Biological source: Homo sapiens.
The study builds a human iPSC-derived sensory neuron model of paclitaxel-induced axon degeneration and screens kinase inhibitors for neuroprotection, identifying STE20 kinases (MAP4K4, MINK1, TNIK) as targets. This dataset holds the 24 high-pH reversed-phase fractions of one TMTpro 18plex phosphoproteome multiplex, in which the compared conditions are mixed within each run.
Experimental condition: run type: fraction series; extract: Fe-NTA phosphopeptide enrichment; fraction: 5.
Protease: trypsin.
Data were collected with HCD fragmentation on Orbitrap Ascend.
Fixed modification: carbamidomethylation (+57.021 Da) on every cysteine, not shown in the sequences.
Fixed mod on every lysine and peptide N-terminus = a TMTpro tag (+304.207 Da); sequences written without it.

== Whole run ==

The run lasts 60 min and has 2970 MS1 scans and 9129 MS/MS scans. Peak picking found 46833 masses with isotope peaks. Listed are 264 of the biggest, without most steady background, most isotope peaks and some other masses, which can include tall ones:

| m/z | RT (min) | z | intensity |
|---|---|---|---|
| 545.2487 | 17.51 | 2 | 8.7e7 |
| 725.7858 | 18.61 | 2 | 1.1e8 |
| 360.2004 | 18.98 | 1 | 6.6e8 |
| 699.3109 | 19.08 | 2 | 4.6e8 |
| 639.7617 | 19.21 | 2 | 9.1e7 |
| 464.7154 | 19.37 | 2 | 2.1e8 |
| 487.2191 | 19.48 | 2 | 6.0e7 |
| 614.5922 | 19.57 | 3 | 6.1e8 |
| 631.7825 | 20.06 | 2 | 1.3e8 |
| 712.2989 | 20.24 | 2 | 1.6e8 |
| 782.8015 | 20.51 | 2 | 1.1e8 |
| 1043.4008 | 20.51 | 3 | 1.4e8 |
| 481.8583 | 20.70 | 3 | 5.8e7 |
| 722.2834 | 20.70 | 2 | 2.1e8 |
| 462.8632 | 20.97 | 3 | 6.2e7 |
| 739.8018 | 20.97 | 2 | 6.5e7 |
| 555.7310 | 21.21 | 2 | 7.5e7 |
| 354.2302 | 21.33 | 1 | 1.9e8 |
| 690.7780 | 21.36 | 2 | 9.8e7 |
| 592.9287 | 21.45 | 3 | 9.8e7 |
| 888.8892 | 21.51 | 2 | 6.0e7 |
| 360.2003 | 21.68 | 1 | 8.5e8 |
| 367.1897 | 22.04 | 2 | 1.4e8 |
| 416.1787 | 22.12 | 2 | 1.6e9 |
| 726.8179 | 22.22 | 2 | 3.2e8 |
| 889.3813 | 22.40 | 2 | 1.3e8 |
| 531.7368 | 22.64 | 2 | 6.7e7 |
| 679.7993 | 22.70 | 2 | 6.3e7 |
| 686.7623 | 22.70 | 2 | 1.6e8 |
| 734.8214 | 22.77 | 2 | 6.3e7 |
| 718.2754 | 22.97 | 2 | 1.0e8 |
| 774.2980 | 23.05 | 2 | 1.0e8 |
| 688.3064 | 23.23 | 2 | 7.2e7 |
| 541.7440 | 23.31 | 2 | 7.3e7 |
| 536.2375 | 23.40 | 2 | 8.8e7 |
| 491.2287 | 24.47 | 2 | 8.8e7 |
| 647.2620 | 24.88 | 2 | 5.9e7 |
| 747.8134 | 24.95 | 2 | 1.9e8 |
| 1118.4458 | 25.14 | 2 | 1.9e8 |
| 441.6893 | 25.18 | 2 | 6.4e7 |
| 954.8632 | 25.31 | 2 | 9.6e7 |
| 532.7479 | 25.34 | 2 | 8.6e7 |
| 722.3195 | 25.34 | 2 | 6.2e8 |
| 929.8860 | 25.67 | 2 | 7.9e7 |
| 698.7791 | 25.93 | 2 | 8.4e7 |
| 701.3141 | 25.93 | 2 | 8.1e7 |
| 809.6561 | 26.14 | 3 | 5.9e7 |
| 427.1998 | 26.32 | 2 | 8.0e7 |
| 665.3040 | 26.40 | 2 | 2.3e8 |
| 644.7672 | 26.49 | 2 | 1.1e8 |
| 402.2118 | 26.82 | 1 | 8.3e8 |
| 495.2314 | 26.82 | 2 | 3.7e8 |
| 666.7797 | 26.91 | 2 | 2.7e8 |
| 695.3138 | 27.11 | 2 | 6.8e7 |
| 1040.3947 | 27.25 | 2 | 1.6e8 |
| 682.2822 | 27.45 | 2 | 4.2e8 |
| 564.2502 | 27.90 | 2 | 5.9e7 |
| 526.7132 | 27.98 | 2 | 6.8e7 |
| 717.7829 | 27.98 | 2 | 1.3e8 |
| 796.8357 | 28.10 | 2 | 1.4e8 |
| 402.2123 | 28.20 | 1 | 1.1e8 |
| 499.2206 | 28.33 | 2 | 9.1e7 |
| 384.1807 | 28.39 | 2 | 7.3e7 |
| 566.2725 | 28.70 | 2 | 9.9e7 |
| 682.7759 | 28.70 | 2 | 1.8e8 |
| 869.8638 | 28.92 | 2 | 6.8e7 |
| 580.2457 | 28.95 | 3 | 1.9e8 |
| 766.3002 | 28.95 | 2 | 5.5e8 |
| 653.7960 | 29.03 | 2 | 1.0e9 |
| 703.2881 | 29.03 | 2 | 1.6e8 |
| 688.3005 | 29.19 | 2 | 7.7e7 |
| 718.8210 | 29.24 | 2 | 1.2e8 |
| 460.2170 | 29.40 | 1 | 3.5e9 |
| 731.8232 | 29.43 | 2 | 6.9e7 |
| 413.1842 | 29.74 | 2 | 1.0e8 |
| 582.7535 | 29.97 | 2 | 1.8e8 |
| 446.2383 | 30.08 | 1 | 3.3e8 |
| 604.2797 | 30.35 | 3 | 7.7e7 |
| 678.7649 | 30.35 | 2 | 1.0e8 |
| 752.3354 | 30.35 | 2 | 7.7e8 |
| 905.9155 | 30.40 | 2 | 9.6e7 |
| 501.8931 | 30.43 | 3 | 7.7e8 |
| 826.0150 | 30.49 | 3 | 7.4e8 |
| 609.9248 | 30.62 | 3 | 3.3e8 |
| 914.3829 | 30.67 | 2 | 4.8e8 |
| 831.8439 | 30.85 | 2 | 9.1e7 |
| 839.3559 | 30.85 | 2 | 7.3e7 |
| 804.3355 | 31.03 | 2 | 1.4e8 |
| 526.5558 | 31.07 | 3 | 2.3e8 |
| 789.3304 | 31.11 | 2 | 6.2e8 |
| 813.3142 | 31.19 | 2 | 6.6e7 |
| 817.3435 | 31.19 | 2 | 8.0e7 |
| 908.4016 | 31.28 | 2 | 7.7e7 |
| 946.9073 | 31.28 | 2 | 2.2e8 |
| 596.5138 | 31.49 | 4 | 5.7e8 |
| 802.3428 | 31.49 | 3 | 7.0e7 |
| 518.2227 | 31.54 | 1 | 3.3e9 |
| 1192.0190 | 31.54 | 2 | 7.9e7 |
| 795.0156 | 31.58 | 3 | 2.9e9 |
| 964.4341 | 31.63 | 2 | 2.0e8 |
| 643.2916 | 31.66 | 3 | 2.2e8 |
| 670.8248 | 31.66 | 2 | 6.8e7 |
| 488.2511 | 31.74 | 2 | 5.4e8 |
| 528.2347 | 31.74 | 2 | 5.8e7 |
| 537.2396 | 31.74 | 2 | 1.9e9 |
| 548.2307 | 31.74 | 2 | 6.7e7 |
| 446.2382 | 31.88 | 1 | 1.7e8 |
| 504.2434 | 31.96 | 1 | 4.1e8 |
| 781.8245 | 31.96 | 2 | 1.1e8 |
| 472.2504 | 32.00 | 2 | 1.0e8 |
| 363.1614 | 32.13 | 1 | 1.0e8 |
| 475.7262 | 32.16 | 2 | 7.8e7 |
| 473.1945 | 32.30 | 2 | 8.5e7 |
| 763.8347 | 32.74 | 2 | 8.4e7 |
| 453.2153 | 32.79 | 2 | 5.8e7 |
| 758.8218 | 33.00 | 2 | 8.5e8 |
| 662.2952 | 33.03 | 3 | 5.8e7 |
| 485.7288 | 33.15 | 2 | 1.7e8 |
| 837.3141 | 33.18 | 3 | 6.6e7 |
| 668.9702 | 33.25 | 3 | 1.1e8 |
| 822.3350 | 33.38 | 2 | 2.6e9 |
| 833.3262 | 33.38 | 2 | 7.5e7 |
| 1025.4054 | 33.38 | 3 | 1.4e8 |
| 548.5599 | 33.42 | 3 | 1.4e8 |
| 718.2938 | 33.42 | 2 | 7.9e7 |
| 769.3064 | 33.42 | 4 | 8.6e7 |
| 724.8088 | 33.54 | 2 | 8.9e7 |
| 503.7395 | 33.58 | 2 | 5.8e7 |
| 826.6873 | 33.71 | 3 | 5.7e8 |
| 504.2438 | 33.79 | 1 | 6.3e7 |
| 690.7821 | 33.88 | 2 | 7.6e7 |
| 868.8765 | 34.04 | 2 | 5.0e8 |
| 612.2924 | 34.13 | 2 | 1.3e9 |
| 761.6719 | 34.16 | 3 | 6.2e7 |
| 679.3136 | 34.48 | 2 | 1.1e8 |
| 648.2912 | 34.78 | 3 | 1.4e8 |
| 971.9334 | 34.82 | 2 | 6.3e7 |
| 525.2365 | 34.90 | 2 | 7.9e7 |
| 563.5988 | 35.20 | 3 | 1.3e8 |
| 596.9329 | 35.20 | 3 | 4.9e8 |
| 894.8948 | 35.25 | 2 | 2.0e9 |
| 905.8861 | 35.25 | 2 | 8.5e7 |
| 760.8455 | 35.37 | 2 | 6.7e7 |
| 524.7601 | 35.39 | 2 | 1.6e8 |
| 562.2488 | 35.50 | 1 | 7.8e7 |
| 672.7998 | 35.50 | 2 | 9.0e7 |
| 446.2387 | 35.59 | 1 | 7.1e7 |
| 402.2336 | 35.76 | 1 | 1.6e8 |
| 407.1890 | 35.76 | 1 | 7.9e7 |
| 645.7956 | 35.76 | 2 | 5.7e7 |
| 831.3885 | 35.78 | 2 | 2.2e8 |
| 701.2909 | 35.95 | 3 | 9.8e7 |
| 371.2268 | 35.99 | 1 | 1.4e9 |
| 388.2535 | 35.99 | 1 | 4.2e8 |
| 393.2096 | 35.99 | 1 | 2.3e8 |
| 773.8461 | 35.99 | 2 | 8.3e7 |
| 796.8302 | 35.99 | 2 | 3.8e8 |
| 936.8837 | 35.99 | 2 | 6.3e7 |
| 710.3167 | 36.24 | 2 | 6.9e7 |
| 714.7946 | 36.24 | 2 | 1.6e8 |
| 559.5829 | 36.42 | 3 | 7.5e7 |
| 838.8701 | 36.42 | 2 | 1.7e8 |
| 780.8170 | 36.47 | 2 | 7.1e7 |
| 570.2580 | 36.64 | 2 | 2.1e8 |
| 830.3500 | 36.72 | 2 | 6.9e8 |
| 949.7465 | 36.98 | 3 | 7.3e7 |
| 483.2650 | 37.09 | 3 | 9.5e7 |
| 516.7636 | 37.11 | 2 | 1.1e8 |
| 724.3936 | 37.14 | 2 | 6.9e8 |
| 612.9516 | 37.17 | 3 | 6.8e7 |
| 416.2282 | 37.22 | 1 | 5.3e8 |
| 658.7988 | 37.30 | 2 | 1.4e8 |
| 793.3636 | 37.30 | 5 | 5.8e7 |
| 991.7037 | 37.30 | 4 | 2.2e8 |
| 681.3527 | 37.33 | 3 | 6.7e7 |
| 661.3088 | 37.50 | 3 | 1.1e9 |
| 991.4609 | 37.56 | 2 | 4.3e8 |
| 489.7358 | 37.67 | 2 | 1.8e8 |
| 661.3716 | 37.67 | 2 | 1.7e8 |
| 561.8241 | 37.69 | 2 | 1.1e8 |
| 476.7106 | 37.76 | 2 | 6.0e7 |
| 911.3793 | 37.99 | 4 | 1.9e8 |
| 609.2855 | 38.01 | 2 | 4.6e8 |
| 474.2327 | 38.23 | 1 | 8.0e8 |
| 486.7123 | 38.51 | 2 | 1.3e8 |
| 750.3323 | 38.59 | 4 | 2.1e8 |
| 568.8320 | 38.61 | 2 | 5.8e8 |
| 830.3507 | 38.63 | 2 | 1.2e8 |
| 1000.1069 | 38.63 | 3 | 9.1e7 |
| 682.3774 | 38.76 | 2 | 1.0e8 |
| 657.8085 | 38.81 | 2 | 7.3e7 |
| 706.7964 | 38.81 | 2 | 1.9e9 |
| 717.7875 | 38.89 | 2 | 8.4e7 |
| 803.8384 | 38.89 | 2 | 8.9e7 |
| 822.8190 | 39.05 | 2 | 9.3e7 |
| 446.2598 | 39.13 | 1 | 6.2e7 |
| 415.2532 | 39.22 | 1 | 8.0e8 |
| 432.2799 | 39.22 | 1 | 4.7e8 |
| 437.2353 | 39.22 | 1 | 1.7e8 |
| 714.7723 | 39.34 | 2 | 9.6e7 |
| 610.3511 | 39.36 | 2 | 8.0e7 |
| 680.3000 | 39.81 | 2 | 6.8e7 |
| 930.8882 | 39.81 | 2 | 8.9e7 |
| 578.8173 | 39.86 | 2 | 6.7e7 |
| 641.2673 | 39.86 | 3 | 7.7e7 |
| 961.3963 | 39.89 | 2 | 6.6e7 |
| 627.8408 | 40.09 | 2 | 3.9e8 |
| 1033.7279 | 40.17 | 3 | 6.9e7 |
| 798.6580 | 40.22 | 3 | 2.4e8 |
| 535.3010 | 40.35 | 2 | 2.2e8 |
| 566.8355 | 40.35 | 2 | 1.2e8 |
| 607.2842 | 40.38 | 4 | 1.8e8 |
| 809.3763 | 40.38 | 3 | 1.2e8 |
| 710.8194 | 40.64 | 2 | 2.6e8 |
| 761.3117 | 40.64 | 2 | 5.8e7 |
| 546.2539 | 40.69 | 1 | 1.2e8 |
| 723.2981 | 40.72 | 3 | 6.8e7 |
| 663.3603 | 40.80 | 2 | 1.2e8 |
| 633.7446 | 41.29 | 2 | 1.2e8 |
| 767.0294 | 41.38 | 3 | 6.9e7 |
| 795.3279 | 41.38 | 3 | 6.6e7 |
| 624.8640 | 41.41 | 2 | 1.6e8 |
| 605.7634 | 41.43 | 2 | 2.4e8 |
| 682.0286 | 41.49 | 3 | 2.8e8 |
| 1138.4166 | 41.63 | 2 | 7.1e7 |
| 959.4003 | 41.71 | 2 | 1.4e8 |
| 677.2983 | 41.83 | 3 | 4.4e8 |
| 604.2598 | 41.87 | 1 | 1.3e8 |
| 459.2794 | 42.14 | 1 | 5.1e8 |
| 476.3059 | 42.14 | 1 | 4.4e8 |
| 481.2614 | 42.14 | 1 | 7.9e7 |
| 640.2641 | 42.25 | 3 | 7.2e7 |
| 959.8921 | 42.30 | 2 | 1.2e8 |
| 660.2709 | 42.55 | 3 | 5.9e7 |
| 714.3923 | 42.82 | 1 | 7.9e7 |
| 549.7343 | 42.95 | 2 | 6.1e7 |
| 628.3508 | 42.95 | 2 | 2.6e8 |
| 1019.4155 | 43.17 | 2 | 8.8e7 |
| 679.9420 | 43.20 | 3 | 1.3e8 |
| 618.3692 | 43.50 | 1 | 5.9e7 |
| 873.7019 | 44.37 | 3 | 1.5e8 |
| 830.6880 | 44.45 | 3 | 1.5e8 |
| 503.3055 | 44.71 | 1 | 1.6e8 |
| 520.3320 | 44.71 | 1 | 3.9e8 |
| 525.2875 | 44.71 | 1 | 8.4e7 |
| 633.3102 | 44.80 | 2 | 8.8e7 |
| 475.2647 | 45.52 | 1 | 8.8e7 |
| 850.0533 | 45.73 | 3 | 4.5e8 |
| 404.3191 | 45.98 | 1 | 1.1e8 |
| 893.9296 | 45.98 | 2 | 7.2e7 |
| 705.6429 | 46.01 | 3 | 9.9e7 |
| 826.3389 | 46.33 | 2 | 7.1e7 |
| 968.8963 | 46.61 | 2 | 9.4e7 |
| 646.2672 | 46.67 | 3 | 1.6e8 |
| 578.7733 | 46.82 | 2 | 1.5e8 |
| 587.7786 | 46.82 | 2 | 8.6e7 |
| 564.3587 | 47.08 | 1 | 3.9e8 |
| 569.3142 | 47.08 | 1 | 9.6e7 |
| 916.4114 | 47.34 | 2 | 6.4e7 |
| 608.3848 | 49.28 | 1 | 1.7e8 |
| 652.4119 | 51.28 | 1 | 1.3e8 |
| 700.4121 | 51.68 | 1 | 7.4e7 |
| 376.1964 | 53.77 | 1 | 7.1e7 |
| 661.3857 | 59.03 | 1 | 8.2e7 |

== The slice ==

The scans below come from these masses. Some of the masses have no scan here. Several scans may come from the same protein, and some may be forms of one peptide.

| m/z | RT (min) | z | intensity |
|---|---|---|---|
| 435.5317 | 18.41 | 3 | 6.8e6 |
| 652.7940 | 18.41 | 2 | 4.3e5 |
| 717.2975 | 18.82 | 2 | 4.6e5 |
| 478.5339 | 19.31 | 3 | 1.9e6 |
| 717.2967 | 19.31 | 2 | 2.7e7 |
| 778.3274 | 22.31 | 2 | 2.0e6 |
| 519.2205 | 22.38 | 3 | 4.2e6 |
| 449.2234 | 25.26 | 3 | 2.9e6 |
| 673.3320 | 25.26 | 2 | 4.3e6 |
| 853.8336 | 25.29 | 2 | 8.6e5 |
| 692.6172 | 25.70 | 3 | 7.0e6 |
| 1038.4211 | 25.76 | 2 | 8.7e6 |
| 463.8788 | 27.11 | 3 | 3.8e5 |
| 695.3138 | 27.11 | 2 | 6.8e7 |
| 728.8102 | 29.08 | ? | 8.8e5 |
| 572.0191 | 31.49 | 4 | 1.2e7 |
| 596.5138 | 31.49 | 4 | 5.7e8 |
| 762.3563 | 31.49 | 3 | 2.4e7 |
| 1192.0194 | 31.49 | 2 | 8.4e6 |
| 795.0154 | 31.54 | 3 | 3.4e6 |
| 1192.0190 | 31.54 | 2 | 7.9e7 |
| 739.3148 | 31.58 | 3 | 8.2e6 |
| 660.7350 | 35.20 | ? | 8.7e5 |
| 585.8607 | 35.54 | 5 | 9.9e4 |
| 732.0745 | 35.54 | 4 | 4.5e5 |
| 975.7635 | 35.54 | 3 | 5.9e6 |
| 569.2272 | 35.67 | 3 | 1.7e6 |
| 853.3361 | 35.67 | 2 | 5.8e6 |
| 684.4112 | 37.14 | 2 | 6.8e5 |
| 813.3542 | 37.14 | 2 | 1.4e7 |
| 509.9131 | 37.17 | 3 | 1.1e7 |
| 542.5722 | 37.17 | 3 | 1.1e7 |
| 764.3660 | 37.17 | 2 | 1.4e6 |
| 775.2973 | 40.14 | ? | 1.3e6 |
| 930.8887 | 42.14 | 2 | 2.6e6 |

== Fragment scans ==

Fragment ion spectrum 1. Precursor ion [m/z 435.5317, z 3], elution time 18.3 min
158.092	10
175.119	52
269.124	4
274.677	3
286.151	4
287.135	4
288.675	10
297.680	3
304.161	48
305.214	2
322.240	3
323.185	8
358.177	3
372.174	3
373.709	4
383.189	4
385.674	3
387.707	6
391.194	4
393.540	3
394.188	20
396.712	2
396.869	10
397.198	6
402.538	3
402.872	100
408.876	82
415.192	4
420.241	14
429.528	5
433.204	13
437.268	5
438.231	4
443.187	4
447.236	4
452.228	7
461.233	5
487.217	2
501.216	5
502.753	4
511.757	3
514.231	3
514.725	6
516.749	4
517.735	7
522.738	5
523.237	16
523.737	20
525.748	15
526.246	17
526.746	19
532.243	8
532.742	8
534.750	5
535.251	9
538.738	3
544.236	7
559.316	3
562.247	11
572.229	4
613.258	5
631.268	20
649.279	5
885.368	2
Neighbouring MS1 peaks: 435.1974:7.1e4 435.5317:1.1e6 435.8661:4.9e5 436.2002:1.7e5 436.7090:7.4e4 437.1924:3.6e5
Peaks accounted for:
* 402.87 = prec-H3PO4(3+)
* 175.12 = y1
* 304.16 = y2
* 631.27 = y5-H3PO4
* 394.19 = y6-H3PO4(2+)
* 420.24 = b1
* 433.20 = y3
* 562.25 = y4
* 158.09 = y1-NH3
* 288.68 = b2(2+)
* 323.19 = b3-H3PO4(2+)
* 452.23 = b5-H3PO4(2+)
* 544.24 = y4-H2O
* 387.71 = b4-H3PO4(2+)
* 429.53 = prec-H2O(3+)
* 501.22 = b5(2+)
* 415.19 = y3-H2O
* 516.75 = b6-H3PO4(2+)
* 287.14 = y2-NH3
* 286.15 = y2-H2O
* 559.32 = b2-NH3
* 372.17 = b3(2+)
* 305.21 = cleaved tag
Best match: DRS(ph)EEER [0.99]
Protein: Moesin (MSN, P26038)

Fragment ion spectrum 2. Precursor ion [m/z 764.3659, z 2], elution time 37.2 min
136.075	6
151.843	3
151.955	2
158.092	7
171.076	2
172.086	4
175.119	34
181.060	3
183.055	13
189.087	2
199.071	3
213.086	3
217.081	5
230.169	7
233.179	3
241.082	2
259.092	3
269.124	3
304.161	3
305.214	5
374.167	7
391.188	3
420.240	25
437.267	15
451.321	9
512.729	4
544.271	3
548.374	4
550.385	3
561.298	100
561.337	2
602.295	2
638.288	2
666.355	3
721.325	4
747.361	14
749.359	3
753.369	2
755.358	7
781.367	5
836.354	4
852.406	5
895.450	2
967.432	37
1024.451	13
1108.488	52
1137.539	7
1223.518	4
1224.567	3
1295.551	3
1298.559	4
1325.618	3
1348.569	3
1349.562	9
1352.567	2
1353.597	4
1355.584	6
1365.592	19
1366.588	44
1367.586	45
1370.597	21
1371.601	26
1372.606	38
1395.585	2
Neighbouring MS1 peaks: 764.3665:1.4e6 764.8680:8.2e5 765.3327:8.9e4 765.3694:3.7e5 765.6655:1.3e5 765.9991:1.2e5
Peaks accounted for:
* 561.30 = y5
* 1108.49 = y10
* 967.43 = b6
* 175.12 = y1
* 420.24 = b1
* 747.36 = y7
* 1024.45 = b7
* 755.36 = prec-H2O(2+)
* 158.09 = y1-NH3
* 374.17 = y3-NH3
* 1137.54 = b8
* 136.08 = imm. Y
* 217.08 = internal SE
* 305.21 = cleaved tag
* 781.37 = b4
* 852.41 = b5
* 181.06 = internal S(-h2o)E-H2O
* 544.27 = y5-NH3
* 1224.57 = b9
* 199.07 = internal S(-h2o)E
* 304.16 = y2
* 189.09 = internal SE-CO
* 171.08 = internal S(-h2o)E-CO
* 753.37 = a4
Best match: DYS(-h2o)EADGLSER [0.80]; or DYSE(-h2o)ADGLSER [0.05]
Too few site-determining ions to place the modification firmly.
Protein: Band 4.1-like protein 1 (EPB41L1, Q9H4G0)

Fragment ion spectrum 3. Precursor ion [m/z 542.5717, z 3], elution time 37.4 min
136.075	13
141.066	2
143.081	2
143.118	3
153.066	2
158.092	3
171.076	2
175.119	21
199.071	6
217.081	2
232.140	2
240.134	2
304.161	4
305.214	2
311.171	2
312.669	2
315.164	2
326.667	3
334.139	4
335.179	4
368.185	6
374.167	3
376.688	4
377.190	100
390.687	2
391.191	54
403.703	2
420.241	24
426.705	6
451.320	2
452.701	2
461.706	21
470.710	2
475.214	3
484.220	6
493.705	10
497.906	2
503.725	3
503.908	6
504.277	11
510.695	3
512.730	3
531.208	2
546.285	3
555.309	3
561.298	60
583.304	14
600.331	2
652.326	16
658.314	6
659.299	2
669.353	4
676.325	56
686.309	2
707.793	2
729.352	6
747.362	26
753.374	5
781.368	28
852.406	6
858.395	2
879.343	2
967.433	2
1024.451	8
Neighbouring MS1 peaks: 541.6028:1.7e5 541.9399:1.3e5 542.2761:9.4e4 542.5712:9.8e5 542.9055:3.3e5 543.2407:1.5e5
Peaks accounted for:
* 561.30 = y5
* 676.33 = y6
* 391.19 = y3
* 781.37 = b4-H3PO4
* 747.36 = y7
* 420.24 = b1
* 175.12 = y1
* 652.33 = b3-H3PO4
* 583.30 = b2
* 136.08 = imm. Y
* 504.28 = y4
* 1024.45 = b7-H3PO4
* 852.41 = b5-H3PO4
* 658.31 = y6-H2O
* 729.35 = y7-H2O
* 199.07 = internal SE-H2O
* 304.16 = y2
* 374.17 = y3-NH3
* 555.31 = a2
* 158.09 = y1-NH3
* 858.40 = y8-H2O
* 217.08 = internal SE
* 967.43 = b6-H3PO4
* 879.34 = b4
* 305.21 = cleaved tag
* 659.30 = y6-NH3
Best match: DYS(ph)EADGLSER [0.99]
Protein: Band 4.1-like protein 1 (EPB41L1, Q9H4G0)

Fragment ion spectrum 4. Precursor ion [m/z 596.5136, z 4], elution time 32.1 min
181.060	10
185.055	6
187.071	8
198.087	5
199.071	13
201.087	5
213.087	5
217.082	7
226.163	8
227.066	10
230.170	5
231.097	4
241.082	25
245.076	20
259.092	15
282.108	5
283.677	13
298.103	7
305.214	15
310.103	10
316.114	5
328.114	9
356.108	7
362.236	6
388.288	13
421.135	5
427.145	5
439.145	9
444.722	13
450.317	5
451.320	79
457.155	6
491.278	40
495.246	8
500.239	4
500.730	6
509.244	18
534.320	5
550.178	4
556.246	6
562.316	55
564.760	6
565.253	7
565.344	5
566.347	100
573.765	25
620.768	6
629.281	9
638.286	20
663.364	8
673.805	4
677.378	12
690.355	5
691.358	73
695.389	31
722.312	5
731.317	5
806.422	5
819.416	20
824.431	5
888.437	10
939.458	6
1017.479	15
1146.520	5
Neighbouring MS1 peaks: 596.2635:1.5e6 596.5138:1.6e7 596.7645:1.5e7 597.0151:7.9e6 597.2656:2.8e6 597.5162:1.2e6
Peaks accounted for:
* 566.35 = y2
* 451.32 = y1
* 691.36 = b4
* 562.32 = b3
* 491.28 = b2
* 695.39 = y3
* 241.08 = internal EE-H2O
* 819.42 = b5
* 245.08 = internal DE
* 259.09 = internal EE
* 1017.48 = b7-H3PO4
* 305.21 = cleaved tag
* 283.68 = y2(2+)
* 677.38 = y3-H2O
* 888.44 = b6-H3PO4
* 227.07 = internal DE-H2O
* 663.36 = a4
* 187.07 = internal AD
* 226.16 = y1(2+)
* 217.08 = internal DE-CO
* 298.10 = internal EAD-H2O
* 362.24 = b1
* 939.46 = y5
* 534.32 = a3
* 1146.52 = b8-H3PO4
* 806.42 = y4-H2O
* 824.43 = y4
* 201.09 = internal EA
* 316.11 = internal EAD
* 231.10 = internal EE-CO
Best match: GEAEQS(ph)EEEADEEDK [0.99]
Protein: Microtubule-associated protein 1B (MAP1B, P46821)

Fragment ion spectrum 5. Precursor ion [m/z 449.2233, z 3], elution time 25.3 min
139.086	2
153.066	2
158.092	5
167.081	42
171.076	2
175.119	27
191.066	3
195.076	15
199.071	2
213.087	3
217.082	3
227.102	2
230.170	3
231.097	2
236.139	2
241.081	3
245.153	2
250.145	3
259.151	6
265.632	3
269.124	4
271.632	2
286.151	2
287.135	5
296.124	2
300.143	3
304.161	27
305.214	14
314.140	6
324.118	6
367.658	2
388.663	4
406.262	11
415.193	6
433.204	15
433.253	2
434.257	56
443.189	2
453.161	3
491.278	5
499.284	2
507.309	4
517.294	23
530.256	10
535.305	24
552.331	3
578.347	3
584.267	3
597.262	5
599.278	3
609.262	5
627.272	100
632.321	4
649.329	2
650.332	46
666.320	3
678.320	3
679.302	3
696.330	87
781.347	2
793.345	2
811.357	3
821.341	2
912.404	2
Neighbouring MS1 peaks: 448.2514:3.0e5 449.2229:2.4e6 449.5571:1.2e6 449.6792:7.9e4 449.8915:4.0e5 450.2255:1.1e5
Peaks accounted for:
* 696.33 = y6
* 434.26 = b1
* 650.33 = b3
* 167.08 = internal PS(-h2o)
* 304.16 = y2
* 175.12 = y1
* 535.31 = b2
* 517.29 = b2-H2O
* 433.20 = y3
* 305.21 = cleaved tag
* 406.26 = a1
* 530.26 = y4
* 415.19 = y3-H2O
* 287.14 = y2-NH3
* 158.09 = y1-NH3
* 507.31 = a2
* 632.32 = b3-H2O
* 217.08 = internal TD
* 599.28 = y5
* 265.63 = y4(2+)
* 300.14 = y5(2+)
* 678.32 = y6-H2O
* 811.36 = y7
* 679.30 = y6-NH3
* 213.09 = internal DP
* 199.07 = internal TD-H2O
* 912.40 = y8
* 286.15 = y2-H2O
* 227.10 = internal PE
* 139.09 = internal PS(-h2o)-CO
* 296.12 = internal S(-h2o)PE
* 793.35 = y7-H2O
Best match: ETDPS(-h2o)PEER [0.90]
Protein: Band 4.1-like protein 1 (EPB41L1, Q9H4G0)

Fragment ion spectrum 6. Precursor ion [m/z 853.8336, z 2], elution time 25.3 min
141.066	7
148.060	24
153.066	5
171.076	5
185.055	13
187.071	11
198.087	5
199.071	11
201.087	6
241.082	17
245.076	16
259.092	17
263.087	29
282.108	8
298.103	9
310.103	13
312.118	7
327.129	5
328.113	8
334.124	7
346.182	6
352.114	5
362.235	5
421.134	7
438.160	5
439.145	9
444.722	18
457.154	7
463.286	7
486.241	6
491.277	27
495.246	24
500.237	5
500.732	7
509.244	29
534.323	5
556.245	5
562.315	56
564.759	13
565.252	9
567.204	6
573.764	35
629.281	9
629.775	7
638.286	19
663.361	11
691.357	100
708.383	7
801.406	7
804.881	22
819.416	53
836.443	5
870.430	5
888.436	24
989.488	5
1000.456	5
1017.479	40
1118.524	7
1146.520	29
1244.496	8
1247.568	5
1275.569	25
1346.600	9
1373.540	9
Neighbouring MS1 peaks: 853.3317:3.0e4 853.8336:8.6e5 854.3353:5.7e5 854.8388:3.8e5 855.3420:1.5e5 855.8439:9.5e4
Compared with scan 4, this peptide measures about 676.37 Da lighter. Recurring here: that scan's b1, b2, b3, b4 and b5. Moved by the same mass: scan 4's y4 to 148.06 (y1 here), y5 to 263.09 (y2 here).
Peaks accounted for:
* 691.36 = b4
* 562.32 = b3
* 819.42 = b5
* 1017.48 = b7-H3PO4
* 263.09 = y2
* 1146.52 = b8-H3PO4
* 491.28 = b2
* 1275.57 = b9-H3PO4
* 148.06 = y1
* 888.44 = b6-H3PO4
* 259.09 = internal EE
* 241.08 = internal EE-H2O
* 245.08 = y2-H2O
* 187.07 = internal AD
* 663.36 = a4
* 1373.54 = b9
* 1346.60 = b10-H3PO4
* 1244.50 = b8
* 801.41 = b5-H2O
* 463.29 = a2
* 334.12 = y3
* 201.09 = internal EA
* 362.24 = b1
* 534.32 = a3
Best match: GEAEQS(ph)EEEADE [0.99]
Protein: Microtubule-associated protein 1B (MAP1B, P46821)

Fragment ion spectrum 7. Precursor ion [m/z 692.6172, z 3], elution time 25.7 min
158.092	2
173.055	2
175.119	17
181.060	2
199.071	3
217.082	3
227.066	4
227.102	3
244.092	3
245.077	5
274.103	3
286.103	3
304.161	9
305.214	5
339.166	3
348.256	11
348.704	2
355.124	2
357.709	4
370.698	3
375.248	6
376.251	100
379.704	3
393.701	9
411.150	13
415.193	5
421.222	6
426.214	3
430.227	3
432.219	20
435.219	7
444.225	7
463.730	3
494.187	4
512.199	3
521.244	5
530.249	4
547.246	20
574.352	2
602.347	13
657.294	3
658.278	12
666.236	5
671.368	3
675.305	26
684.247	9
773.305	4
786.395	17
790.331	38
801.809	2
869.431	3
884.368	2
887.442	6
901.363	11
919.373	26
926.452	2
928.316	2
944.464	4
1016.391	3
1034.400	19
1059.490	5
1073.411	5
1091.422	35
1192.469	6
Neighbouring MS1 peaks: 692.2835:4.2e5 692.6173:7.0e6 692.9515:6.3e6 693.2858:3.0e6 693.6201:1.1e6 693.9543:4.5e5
Peaks accounted for:
* 376.25 = b1
* 790.33 = y6
* 1091.42 = y9
* 919.37 = y7
* 675.31 = y5
* 547.25 = y4
* 432.22 = y3
* 1034.40 = y8
* 175.12 = y1
* 786.40 = b5-H3PO4
* 602.35 = b3
* 658.28 = y5-NH3
* 901.36 = y7-H2O
* 348.26 = a1
* 304.16 = y2
* 887.44 = b6-H3PO4
* 1192.47 = y10
* 245.08 = internal DE
* 415.19 = y3-NH3
* 1073.41 = y9-H2O
* 1059.49 = b8-H3PO4
* 305.21 = cleaved tag
* 944.46 = b7-H3PO4
* 773.31 = y6-NH3
* 227.07 = internal DE-H2O
* 671.37 = b4-H3PO4
* 274.10 = internal DTG
* 244.09 = internal DQ
* 217.08 = internal DT
* 1016.39 = y8-H2O
* 657.29 = y5-H2O
* 227.10 = internal PE
* 199.07 = internal DT-H2O
* 574.35 = a3
* 884.37 = b5
* 158.09 = y1-NH3
* 173.06 = internal GD
* 801.81 = y14-H3PO4(2+)
Best match: APES(ph)DTGDEDQDQER [0.99]
Protein: Band 4.1-like protein 1 (EPB41L1, Q9H4G0)

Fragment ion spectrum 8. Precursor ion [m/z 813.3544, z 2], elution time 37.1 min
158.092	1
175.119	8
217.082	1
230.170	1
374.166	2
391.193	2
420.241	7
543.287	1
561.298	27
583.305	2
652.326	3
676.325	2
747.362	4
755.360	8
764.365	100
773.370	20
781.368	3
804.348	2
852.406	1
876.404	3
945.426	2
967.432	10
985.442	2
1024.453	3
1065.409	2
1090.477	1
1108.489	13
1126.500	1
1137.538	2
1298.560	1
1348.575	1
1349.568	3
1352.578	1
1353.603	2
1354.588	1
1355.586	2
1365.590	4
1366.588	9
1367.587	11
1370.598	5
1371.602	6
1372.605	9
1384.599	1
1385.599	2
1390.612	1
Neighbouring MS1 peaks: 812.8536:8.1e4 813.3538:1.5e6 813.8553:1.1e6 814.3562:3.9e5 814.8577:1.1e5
The same neutral mass as scan 3, in a different charge state and at about the same time. Shared peaks include that scan's b1, b2, y1, y3, y5, y6 and y7.
Peaks accounted for:
* 764.37 = prec-H3PO4(2+)
* 561.30 = y5
* 1108.49 = y10-H3PO4
* 967.43 = b6-H3PO4
* 175.12 = y1
* 420.24 = b1
* 747.36 = y7
* 876.40 = y8
* 652.33 = b3-H3PO4
* 781.37 = b4-H3PO4
* 1024.45 = b7-H3PO4
* 1353.60 = b10-H3PO4
* 1137.54 = b8-H3PO4
* 391.19 = y3
* 676.33 = y6
* 374.17 = y3-NH3
* 804.35 = prec-H2O(2+)
* 945.43 = y9-H3PO4
* 1065.41 = b6
* 583.31 = b2
* 158.09 = y1-NH3
* 217.08 = internal SE
* 852.41 = b5-H3PO4
* 543.29 = y5-H2O
Best match: DYS(ph)EADGLSER [0.99]
Protein: Band 4.1-like protein 1 (EPB41L1, Q9H4G0)

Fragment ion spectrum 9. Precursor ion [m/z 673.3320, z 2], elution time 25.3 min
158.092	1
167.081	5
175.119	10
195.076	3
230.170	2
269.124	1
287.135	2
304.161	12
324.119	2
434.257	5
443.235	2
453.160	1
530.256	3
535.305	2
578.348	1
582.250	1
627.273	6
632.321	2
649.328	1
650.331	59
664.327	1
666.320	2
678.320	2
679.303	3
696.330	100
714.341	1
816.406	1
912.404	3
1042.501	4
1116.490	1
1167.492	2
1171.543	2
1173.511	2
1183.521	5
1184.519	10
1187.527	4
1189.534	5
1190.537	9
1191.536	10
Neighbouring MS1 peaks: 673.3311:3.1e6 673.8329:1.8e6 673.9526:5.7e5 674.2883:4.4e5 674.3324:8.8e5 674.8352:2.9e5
The same neutral mass as scan 5, in a different charge state and at about the same time. Recurring here: scan 5's b1, b2, b3, y1, y2, y4, y6 and y8.
Peaks accounted for:
* 696.33 = y6
* 650.33 = b3
* 304.16 = y2
* 175.12 = y1
* 167.08 = internal PS(-h2o)
* 434.26 = b1
* 1042.50 = b7
* 912.40 = y8
* 679.30 = y6-NH3
* 530.26 = y4
* 1171.54 = b8
* 535.31 = b2
* 287.14 = y2-NH3
* 632.32 = b3-H2O
* 678.32 = y6-H2O
* 158.09 = y1-NH3
* 582.25 = y5-NH3
* 664.33 = prec-H2O(2+)
* 816.41 = b5
Best match: ETDPS(-h2o)PEER [0.90]
Protein: Band 4.1-like protein 1 (EPB41L1, Q9H4G0)

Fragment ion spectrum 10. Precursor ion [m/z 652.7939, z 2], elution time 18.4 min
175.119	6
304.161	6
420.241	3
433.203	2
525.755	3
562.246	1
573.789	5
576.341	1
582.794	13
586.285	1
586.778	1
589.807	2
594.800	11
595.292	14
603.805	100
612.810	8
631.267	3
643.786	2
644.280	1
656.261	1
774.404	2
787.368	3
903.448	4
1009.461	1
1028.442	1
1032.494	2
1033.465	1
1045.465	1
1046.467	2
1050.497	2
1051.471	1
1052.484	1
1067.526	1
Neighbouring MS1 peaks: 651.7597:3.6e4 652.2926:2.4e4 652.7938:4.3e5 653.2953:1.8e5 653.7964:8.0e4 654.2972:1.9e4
Same neutral mass as scan 1, at another charge and at about the same time. The peaks in common include scan 1's b1, y1, y2, y3 and y4.
Peaks accounted for:
* 603.81 = prec-H3PO4(2+)
* 304.16 = y2
* 175.12 = y1
* 903.45 = b5-H3PO4
* 420.24 = b1
* 631.27 = y5-H3PO4
* 787.37 = y6-H3PO4
* 643.79 = prec-H2O(2+)
* 1032.49 = b6-H3PO4
* 433.20 = y3
* 774.40 = b4-H3PO4
* 576.34 = b2
* 644.28 = prec-NH3(2+)
* 562.25 = y4
Best match: DRS(ph)EEER [0.99]
Protein: Moesin (MSN, P26038)

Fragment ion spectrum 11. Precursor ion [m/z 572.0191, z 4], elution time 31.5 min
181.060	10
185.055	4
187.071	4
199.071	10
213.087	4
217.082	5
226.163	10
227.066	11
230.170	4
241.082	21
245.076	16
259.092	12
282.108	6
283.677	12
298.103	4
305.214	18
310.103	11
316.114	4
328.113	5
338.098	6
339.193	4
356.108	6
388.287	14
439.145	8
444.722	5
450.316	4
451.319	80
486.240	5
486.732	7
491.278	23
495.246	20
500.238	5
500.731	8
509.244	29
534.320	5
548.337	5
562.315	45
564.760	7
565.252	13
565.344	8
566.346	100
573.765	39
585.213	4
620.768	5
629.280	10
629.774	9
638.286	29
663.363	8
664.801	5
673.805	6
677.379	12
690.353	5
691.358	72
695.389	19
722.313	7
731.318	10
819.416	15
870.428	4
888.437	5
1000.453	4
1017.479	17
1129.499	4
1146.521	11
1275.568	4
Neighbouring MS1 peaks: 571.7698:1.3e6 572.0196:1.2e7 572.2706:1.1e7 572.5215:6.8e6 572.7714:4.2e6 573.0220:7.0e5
Relative to scan 4, the neutral mass is about 97.98 Da lighter. Recurring here: that scan's b3, b4, b5, y1, y1(2+), y2, y2(2+) and y3.
Peaks accounted for:
* 566.35 = y2
* 451.32 = y1
* 691.36 = b4
* 562.32 = b3
* 491.28 = b2
* 241.08 = internal EE-H2O
* 695.39 = y3
* 305.21 = cleaved tag
* 1017.48 = b7
* 245.08 = internal DE
* 819.42 = b5
* 259.09 = internal EE
* 677.38 = y3-H2O
* 283.68 = y2(2+)
* 227.07 = internal DE-H2O
* 310.10 = internal S(-h2o)EE-H2O
* 1146.52 = b8
* 181.06 = internal S(-h2o)E-H2O
* 199.07 = internal S(-h2o)E
* 226.16 = y1(2+)
* 663.36 = a4
* 217.08 = internal DE-CO
* 328.11 = internal S(-h2o)EE
* 888.44 = b6
* 548.34 = y2-H2O
* 534.32 = a3
* 316.11 = internal EAD
* 1129.50 = b8-NH3
* 187.07 = internal AD
* 298.10 = internal EAD-H2O
* 1000.45 = b7-NH3
* 1275.57 = b9
* 339.19 = y3-H2O(2+)
* 870.43 = b6-H2O
Best match: GEAEQS(-h2o)EEEADEEDK [0.90]
Protein: Microtubule-associated protein 1B (MAP1B, P46821)

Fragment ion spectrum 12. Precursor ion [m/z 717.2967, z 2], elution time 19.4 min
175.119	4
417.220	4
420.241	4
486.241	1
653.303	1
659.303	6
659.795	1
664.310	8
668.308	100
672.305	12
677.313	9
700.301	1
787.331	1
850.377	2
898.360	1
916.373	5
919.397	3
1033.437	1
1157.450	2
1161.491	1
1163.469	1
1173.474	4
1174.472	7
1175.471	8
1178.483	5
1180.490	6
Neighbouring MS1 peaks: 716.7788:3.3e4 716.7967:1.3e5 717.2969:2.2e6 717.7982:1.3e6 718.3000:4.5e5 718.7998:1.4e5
Peaks accounted for:
* 668.31 = prec-H3PO4(2+)
* 672.31 = y7-H3PO4
* 664.31 = b3
* 916.37 = y9-H3PO4
* 417.22 = y4
* 175.12 = y1
* 420.24 = b1
* 919.40 = b6-H3PO4
* 850.38 = b5
* 486.24 = y5-H3PO4
* 1161.49 = b9-H3PO4
* 1033.44 = b8-H3PO4
* 787.33 = y8-H3PO4
Best match: DEDGES(ph)GGQR [0.99]
Protein: Band 4.1-like protein 1 (EPB41L1, Q9H4G0)

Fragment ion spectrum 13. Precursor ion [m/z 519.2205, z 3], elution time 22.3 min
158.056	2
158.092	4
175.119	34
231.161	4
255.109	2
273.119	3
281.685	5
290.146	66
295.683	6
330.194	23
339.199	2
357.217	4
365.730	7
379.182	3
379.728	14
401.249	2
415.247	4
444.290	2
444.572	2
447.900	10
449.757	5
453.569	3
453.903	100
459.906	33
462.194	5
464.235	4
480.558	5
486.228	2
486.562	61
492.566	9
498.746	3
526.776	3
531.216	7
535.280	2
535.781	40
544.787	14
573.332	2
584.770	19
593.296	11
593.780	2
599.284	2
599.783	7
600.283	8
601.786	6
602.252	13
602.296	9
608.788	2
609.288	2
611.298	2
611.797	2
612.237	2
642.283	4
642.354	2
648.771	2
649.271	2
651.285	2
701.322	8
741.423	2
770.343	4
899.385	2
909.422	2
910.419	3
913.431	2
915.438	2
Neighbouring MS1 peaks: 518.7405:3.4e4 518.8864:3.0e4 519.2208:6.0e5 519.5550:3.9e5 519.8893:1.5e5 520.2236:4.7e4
Peaks accounted for:
* 290.15 = y2
* 486.56 = prec-H3PO4(3+)
* 175.12 = y1
* 330.19 = b3-H3PO4(2+)
* 584.77 = b8-H3PO4(2+)
* 379.73 = b4-H3PO4(2+)
* 602.25 = y6-H3PO4
* 701.32 = y7-H3PO4
* 531.22 = y5-H3PO4
* 295.68 = b2(2+)
* 462.19 = y4
* 642.28 = b9-H3PO4(2+)
* 231.16 = b1(2+)
* 158.09 = y1-NH3
* 415.25 = b5-H3PO4(2+)
* 464.24 = b5(2+)
* 273.12 = y2-NH3
* 379.18 = b3(2+)
* 498.75 = b6-H3PO4(2+)
* 573.33 = b2-NH3
Best match: RES(ph)VAS(ph)GDDR [0.99]
Protein: Microtubule-associated protein 1B (MAP1B, P46821)

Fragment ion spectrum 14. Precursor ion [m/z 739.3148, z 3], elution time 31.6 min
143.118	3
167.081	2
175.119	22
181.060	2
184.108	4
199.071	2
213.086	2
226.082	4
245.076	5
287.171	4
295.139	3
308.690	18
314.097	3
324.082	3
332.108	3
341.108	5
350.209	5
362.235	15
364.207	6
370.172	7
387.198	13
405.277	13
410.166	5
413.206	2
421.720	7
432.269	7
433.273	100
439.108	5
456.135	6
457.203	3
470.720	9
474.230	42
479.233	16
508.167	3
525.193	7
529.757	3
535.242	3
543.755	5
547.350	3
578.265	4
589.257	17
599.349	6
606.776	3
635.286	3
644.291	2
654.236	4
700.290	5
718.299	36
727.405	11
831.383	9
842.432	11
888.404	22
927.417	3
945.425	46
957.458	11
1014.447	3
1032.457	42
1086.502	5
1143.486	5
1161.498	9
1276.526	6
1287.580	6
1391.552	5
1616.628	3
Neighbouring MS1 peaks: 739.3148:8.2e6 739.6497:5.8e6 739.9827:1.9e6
Peaks accounted for:
* 433.27 = b2
* 945.43 = y9
* 474.23 = y4
* 1032.46 = y10
* 718.30 = y6
* 175.12 = y1
* 888.40 = y8
* 589.26 = y5
* 362.24 = b1
* 405.28 = a2
* 387.20 = y3
* 727.41 = b5-H3PO4
* 842.43 = b6-H3PO4
* 957.46 = b7-H3PO4
* 1161.50 = y11
* 831.38 = y7
* 370.17 = y3-NH3
* 1276.53 = y12
* 1287.58 = b11-H3PO4
* 599.35 = b4-H3PO4
* 245.08 = internal DE
* 1086.50 = b8-H3PO4
* 1391.55 = y13
* 1143.49 = y11-H2O
* 700.29 = y6-H2O
* 314.10 = internal DES-H2O
* 457.20 = y4-NH3
* 332.11 = internal DES
* 1014.45 = y10-H2O
* 927.42 = y9-H2O
* 213.09 = internal PD
Best match: GAPS(ph)QDDESGGIEDSPDR [0.99]
Protein: Band 4.1-like protein 1 (EPB41L1, Q9H4G0)

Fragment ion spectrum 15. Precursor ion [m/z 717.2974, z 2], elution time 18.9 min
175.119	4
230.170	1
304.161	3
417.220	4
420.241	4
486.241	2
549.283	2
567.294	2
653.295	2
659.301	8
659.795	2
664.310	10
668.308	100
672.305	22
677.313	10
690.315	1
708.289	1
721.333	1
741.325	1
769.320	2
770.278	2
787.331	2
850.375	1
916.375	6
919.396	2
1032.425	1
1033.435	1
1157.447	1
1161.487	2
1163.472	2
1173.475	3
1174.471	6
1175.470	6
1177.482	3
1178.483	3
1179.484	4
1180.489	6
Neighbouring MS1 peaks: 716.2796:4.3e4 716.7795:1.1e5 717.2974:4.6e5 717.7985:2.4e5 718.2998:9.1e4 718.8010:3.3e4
The same precursor as scan 12. The peaks in common include scan 12's b1, b3, b5, y1 and y4.
Peaks accounted for:
* 668.31 = prec-H3PO4(2+)
* 672.31 = y7-H3PO4
* 664.31 = b3
* 916.38 = y9-H3PO4
* 420.24 = b1
* 175.12 = y1
* 417.22 = y4
* 787.33 = y8-H3PO4
* 919.40 = b6-H3PO4
* 770.28 = y7
* 1161.49 = b9-H3PO4
* 486.24 = y5-H3PO4
* 549.28 = b2
* 850.38 = b5
* 708.29 = prec-H2O(2+)
* 1033.44 = b8-H3PO4
* 721.33 = b4
Best match: DEDGES(ph)GGQR [0.99]
Protein: Band 4.1-like protein 1 (EPB41L1, Q9H4G0)

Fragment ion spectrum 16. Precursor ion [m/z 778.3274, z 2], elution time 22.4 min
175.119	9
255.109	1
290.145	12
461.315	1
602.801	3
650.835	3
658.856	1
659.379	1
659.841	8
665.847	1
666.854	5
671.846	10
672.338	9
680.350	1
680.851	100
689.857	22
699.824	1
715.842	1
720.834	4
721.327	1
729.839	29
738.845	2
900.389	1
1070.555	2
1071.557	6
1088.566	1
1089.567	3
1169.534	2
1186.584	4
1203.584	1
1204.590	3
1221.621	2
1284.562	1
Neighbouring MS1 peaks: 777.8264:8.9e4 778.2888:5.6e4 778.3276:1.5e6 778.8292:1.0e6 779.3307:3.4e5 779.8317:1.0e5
Peaks accounted for:
* 290.15 = y2
* 175.12 = y1
* 659.38 = b3-H3PO4
* 461.32 = b1
Best match: RES(ph)VAS(ph)GDDR [0.90]
Protein: Microtubule-associated protein 1B (MAP1B, P46821)

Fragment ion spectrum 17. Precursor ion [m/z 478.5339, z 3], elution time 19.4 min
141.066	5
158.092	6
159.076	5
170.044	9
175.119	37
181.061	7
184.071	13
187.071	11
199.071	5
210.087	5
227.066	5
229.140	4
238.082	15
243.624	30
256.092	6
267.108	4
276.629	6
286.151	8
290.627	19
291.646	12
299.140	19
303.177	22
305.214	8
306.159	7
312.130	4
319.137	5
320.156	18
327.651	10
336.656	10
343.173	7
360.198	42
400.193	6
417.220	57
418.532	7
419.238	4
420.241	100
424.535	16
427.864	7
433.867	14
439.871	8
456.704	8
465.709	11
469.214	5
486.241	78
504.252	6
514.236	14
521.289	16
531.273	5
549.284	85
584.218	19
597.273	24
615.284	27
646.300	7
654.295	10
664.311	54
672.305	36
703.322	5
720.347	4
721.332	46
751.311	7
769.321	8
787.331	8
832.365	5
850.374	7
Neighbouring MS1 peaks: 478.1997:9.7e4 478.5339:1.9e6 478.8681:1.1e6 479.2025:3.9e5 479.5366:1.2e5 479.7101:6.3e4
The same neutral mass as scan 15, at another charge and at about the same time. Recurring here: that scan's b1, b2, b3, b4, b5, y1 and y4.
Peaks accounted for:
* 420.24 = b1
* 549.28 = b2
* 486.24 = y5-H3PO4
* 417.22 = y4
* 664.31 = b3
* 721.33 = b4
* 360.20 = y3
* 175.12 = y1
* 672.31 = y7-H3PO4
* 243.62 = y5-H3PO4(2+)
* 615.28 = y6-H3PO4
* 303.18 = y2
* 584.22 = y5
* 521.29 = a2
* 187.07 = internal GE
* 336.66 = y7-H3PO4(2+)
* 286.15 = y2-NH3
* 305.21 = cleaved tag
* 787.33 = y8-H3PO4
* 850.37 = b5
* 646.30 = b3-H2O
* 343.17 = y3-NH3
* 158.09 = y1-NH3
* 400.19 = y4-NH3
* 703.32 = b4-H2O
* 531.27 = b2-H2O
* 159.08 = internal GE-CO
* 832.37 = b5-H2O
Best match: DEDGES(ph)GGQR [0.99]
Protein: Band 4.1-like protein 1 (EPB41L1, Q9H4G0)

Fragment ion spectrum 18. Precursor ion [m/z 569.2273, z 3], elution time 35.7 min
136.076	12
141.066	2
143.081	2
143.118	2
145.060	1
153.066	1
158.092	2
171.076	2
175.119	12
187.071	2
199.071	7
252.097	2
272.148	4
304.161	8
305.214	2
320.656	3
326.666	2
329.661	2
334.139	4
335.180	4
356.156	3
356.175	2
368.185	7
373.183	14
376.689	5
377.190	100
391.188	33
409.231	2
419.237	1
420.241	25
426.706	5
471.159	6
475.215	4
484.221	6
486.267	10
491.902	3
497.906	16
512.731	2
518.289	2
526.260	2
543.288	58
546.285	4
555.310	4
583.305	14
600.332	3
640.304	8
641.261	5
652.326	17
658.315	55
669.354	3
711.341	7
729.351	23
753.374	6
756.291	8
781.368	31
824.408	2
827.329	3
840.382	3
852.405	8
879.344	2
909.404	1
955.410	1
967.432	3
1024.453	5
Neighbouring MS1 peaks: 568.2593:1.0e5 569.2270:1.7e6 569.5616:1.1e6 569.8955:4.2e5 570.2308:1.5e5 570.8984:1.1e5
Compared with scan 8, the neutral mass is about 79.97 Da heavier. Recurring here: that scan's b1, b2 and y1. Moved by the same mass: that scan's y3 to 471.16, y5 to 641.26, y6 to 756.29, y7 to 827.33.
Peaks accounted for:
* 543.29 = y5-H3PO4
* 658.32 = y6-H3PO4
* 781.37 = b4-H3PO4
* 420.24 = b1
* 729.35 = y7-H3PO4
* 652.33 = b3-H3PO4
* 583.31 = b2
* 373.18 = y3-H3PO4
* 136.08 = imm. Y
* 175.12 = y1
* 486.27 = y4-H3PO4
* 852.41 = b5-H3PO4
* 756.29 = y6
* 304.16 = y2
* 471.16 = y3
* 641.26 = y5
* 1024.45 = b7-H3PO4
* 272.15 = y5-H3PO4(2+)
* 555.31 = a2
* 827.33 = y7
* 967.43 = b6-H3PO4
* 329.66 = y6-H3PO4(2+)
* 158.09 = y1-NH3
* 187.07 = internal AD
* 879.34 = b4
* 305.21 = cleaved tag
Best match: DYS(ph)EADGLS(ph)ER [0.99]
Protein: Band 4.1-like protein 1 (EPB41L1, Q9H4G0)

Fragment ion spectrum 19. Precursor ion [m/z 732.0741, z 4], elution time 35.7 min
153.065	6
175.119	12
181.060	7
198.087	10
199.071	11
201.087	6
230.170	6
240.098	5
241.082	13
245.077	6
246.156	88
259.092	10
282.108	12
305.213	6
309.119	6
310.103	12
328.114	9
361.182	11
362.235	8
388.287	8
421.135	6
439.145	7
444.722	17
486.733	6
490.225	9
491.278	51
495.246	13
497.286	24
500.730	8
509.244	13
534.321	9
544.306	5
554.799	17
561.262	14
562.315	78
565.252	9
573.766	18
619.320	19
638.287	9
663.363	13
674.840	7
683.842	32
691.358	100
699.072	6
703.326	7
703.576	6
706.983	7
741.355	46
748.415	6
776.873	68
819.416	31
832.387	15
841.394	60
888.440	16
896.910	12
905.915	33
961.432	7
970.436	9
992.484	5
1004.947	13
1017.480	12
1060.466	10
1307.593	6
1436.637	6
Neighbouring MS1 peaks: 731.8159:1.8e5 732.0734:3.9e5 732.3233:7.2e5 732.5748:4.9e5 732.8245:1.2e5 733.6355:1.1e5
Compared with scan 4, this peptide measures about 542.24 Da heavier. Shared peaks include scan 4's b1, b2, b3, b4 and b5. Moved by the same mass, divided by the ion's charge: scan 4's y1(2+) to 497.29 (y6(2+) here), y2(2+) to 554.80 (y7(2+) here).
Peaks accounted for:
* 691.36 = b4
* 246.16 = y2
* 562.32 = b3
* 776.87 = y11(2+)
* 841.39 = y12(2+)
* 491.28 = b2
* 741.36 = y10(2+)
* 905.92 = y13(2+)
* 683.84 = y9(2+)
* 819.42 = b5
* 497.29 = y6(2+)
* 619.32 = y8(2+)
* 554.80 = y7(2+)
* 888.44 = b6-H3PO4
* 832.39 = y12-H2O(2+)
* 561.26 = y5
* 241.08 = internal EE-H2O
* 663.36 = a4
* 1004.95 = y15-H3PO4(2+)
* 1017.48 = b7-H3PO4
* 896.91 = y13-H2O(2+)
* 175.12 = y1
* 361.18 = y3
* 259.09 = internal EE
* 490.23 = y4
* 970.44 = y14(2+)
* 534.32 = a3
* 362.24 = b1
* 961.43 = y14-H2O(2+)
* 674.84 = y9-H2O(2+)
* 201.09 = internal EA
* 748.42 = internal EDKA
* 245.08 = internal DE
* 305.21 = cleaved tag
* 544.31 = b3-H2O
Best match: GEAEQS(ph)EEEADEEDKAEDAR [0.99]
Protein: Microtubule-associated protein 1B (MAP1B, P46821)

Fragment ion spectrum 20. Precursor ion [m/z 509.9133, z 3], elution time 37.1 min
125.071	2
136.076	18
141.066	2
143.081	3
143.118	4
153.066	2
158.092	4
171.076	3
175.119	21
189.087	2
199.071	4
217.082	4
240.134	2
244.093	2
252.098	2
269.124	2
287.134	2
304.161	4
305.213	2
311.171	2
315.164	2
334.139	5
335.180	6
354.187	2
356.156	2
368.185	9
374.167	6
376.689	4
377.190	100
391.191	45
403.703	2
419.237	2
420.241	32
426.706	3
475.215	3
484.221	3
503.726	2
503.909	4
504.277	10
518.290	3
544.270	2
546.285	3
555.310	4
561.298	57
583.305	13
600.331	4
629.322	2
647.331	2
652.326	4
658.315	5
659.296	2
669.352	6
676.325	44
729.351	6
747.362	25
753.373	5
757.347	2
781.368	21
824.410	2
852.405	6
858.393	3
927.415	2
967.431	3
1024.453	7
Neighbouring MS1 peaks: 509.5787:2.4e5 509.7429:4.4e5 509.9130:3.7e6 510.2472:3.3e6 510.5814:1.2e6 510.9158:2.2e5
Compared with scan 3, this peptide measures about 97.98 Da lighter. Recurring here: that scan's b2, y1, y2, y3, y4, y5, y6 and y7. Moved by the same mass: scan 3's b4 to 781.37.
Peaks accounted for:
* 561.30 = y5
* 391.19 = y3
* 676.33 = y6
* 420.24 = b1
* 747.36 = y7
* 781.37 = b4
* 175.12 = y1
* 136.08 = imm. Y
* 583.31 = b2
* 504.28 = y4
* 1024.45 = b7
* 374.17 = y3-NH3
* 852.41 = b5
* 729.35 = y7-H2O
* 658.32 = y6-H2O
* 753.37 = a4
* 158.09 = y1-NH3
* 217.08 = internal SE
* 199.07 = internal S(-h2o)E
* 304.16 = y2
* 503.91 = prec-H2O(3+)
* 652.33 = b3
* 555.31 = a2
* 858.39 = y8-H2O
* 967.43 = b6
* 171.08 = internal S(-h2o)E-CO
* 927.42 = y9-H2O
* 305.21 = cleaved tag
* 287.13 = y2-NH3
* 189.09 = internal SE-CO
* 544.27 = y5-NH3
* 824.41 = a5
* 659.30 = y6-NH3
* 244.09 = internal ADG
Best match: DYS(-h2o)EADGLSER [0.80]; or DYSE(-h2o)ADGLSER [0.05]
Too few site-determining ions to place the modification firmly.
Protein: Band 4.1-like protein 1 (EPB41L1, Q9H4G0)

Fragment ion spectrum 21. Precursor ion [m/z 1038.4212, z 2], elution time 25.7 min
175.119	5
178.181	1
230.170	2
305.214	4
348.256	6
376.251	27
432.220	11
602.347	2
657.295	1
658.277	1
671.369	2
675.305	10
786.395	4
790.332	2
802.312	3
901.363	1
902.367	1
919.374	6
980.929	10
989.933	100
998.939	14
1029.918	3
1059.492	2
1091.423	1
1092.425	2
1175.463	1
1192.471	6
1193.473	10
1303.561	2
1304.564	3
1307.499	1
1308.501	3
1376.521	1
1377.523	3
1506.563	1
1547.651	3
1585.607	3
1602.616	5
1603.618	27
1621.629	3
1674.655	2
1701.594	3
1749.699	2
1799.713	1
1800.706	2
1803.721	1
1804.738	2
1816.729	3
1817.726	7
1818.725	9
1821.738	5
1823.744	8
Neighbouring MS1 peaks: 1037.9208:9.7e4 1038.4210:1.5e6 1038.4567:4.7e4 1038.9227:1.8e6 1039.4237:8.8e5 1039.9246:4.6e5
The same neutral mass as scan 7, in a different charge state and at about the same time. The peaks in common include scan 7's b3, y1, y3, y5, y6, y7, y9 and y10.
Peaks accounted for:
* 376.25 = b1
* 432.22 = y3
* 675.31 = y5
* 919.37 = y7
* 348.26 = a1
* 1192.47 = y10
* 175.12 = y1
* 1602.62 = y14-H3PO4
* 305.21 = cleaved tag
* 786.40 = b5-H3PO4
* 790.33 = y6
* 1059.49 = b8-H3PO4
* 1092.43 = y9 iso1
* 1303.56 = b10-H3PO4
* 602.35 = b3
* 671.37 = b4-H3PO4
* 1091.42 = y9
* 1307.50 = y11
* 901.36 = y7-H2O
* 1376.52 = y12-H3PO4
* 658.28 = y5-NH3
* 657.30 = y5-H2O
Best match: APES(ph)DTGDEDQDQER [0.99]
Protein: Band 4.1-like protein 1 (EPB41L1, Q9H4G0)

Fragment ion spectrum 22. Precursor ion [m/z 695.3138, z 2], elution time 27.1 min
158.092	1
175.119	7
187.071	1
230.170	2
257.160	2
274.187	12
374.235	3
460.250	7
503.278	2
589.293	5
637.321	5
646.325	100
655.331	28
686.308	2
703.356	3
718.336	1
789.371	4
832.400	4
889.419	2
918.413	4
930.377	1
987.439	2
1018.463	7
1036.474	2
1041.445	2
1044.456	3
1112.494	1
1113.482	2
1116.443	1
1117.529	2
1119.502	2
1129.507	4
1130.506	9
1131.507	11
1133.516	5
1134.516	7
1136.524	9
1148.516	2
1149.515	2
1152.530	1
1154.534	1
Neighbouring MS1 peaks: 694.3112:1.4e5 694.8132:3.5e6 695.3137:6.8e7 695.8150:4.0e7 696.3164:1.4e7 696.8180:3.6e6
Peaks accounted for:
* 646.33 = prec-H3PO4(2+)
* 274.19 = y2
* 1018.46 = b7-H3PO4
* 460.25 = y4
* 175.12 = y1
* 589.29 = y5
* 918.41 = y8
* 789.37 = y7
* 832.40 = b5-H3PO4
* 703.36 = b4-H3PO4
* 686.31 = prec-H2O(2+)
* 889.42 = b6-H3PO4
* 503.28 = b2-H3PO4
* 257.16 = y2-NH3
* 1117.53 = b8-H3PO4
* 718.34 = y6
* 187.07 = internal EG
* 1116.44 = b7
* 158.09 = y1-NH3
* 930.38 = b5
Best match: S(ph)EAEEGEVR [0.99]
Protein: Band 4.1-like protein 1 (EPB41L1, Q9H4G0)

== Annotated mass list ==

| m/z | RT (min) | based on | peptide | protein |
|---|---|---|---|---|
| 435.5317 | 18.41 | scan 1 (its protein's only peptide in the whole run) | DRS(ph)EEER | MSN (rests on one peptide) |
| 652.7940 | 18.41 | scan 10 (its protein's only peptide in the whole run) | DRS(ph)EEER | MSN (rests on one peptide) |
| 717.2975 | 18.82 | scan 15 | DEDGES(ph)GGQR | EPB41L1 |
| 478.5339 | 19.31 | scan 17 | DEDGES(ph)GGQR | EPB41L1 |
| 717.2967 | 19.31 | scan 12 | DEDGES(ph)GGQR | EPB41L1 |
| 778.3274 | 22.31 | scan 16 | RES(ph)VAS(ph)GDDR | MAP1B |
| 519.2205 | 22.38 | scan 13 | RES(ph)VAS(ph)GDDR | MAP1B |
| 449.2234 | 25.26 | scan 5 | ETDPS(-h2o)PEER | EPB41L1 |
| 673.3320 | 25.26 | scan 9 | ETDPS(-h2o)PEER | EPB41L1 |
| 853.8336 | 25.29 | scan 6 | GEAEQS(ph)EEEADE | MAP1B |
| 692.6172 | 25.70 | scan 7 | APES(ph)DTGDEDQDQER | EPB41L1 |
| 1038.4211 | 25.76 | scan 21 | APES(ph)DTGDEDQDQER | EPB41L1 |
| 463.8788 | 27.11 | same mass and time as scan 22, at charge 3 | S(ph)EAEEGEVR | EPB41L1 |
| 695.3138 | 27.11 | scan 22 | S(ph)EAEEGEVR | EPB41L1 |
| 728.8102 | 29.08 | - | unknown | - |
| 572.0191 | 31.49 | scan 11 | GEAEQS(-h2o)EEEADEEDK | MAP1B |
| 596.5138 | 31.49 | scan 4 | GEAEQS(ph)EEEADEEDK | MAP1B |
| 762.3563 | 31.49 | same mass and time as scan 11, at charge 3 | GEAEQS(-h2o)EEEADEEDK | MAP1B |
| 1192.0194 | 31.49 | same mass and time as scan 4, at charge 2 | GEAEQS(ph)EEEADEEDK | MAP1B |
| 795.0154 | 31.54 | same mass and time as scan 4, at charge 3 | GEAEQS(ph)EEEADEEDK | MAP1B |
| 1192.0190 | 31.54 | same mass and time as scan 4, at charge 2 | GEAEQS(ph)EEEADEEDK | MAP1B |
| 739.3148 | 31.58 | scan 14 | GAPS(ph)QDDESGGIEDSPDR | EPB41L1 |
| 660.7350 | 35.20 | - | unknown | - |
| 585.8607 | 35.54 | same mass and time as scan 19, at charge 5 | GEAEQS(ph)EEEADEEDKAEDAR | MAP1B |
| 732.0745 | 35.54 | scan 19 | GEAEQS(ph)EEEADEEDKAEDAR | MAP1B |
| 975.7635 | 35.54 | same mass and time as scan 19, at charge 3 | GEAEQS(ph)EEEADEEDKAEDAR | MAP1B |
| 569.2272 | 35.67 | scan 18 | DYS(ph)EADGLS(ph)ER | EPB41L1 |
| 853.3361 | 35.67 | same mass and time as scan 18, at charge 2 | DYS(ph)EADGLS(ph)ER | EPB41L1 |
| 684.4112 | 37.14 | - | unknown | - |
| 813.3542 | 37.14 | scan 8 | DYS(ph)EADGLSER | EPB41L1 |
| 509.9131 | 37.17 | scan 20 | DYS(-h2o)EADGLSER (site uncertain) | EPB41L1 |
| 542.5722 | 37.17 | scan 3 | DYS(ph)EADGLSER | EPB41L1 |
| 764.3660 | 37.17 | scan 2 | DYS(-h2o)EADGLSER (site uncertain) | EPB41L1 |
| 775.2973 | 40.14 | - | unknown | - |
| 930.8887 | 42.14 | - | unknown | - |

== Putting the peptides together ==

- Scans 2, 3, 5, 7, 8, 9, 12, 14, 15, 17, 18, 20, 21 and 22: 6 peptides of Band 4.1-like protein 1 (EPB41L1, Q9H4G0). These scans cover residues 67-77, 456-474, 575-589, 664-681 and 866-874 of its 881 residues.
- Scans 4, 6, 11, 13, 16 and 19: 4 peptides of Microtubule-associated protein 1B (MAP1B, P46821). These scans cover residues 990-999 and 1011-1030 of its 2468 residues.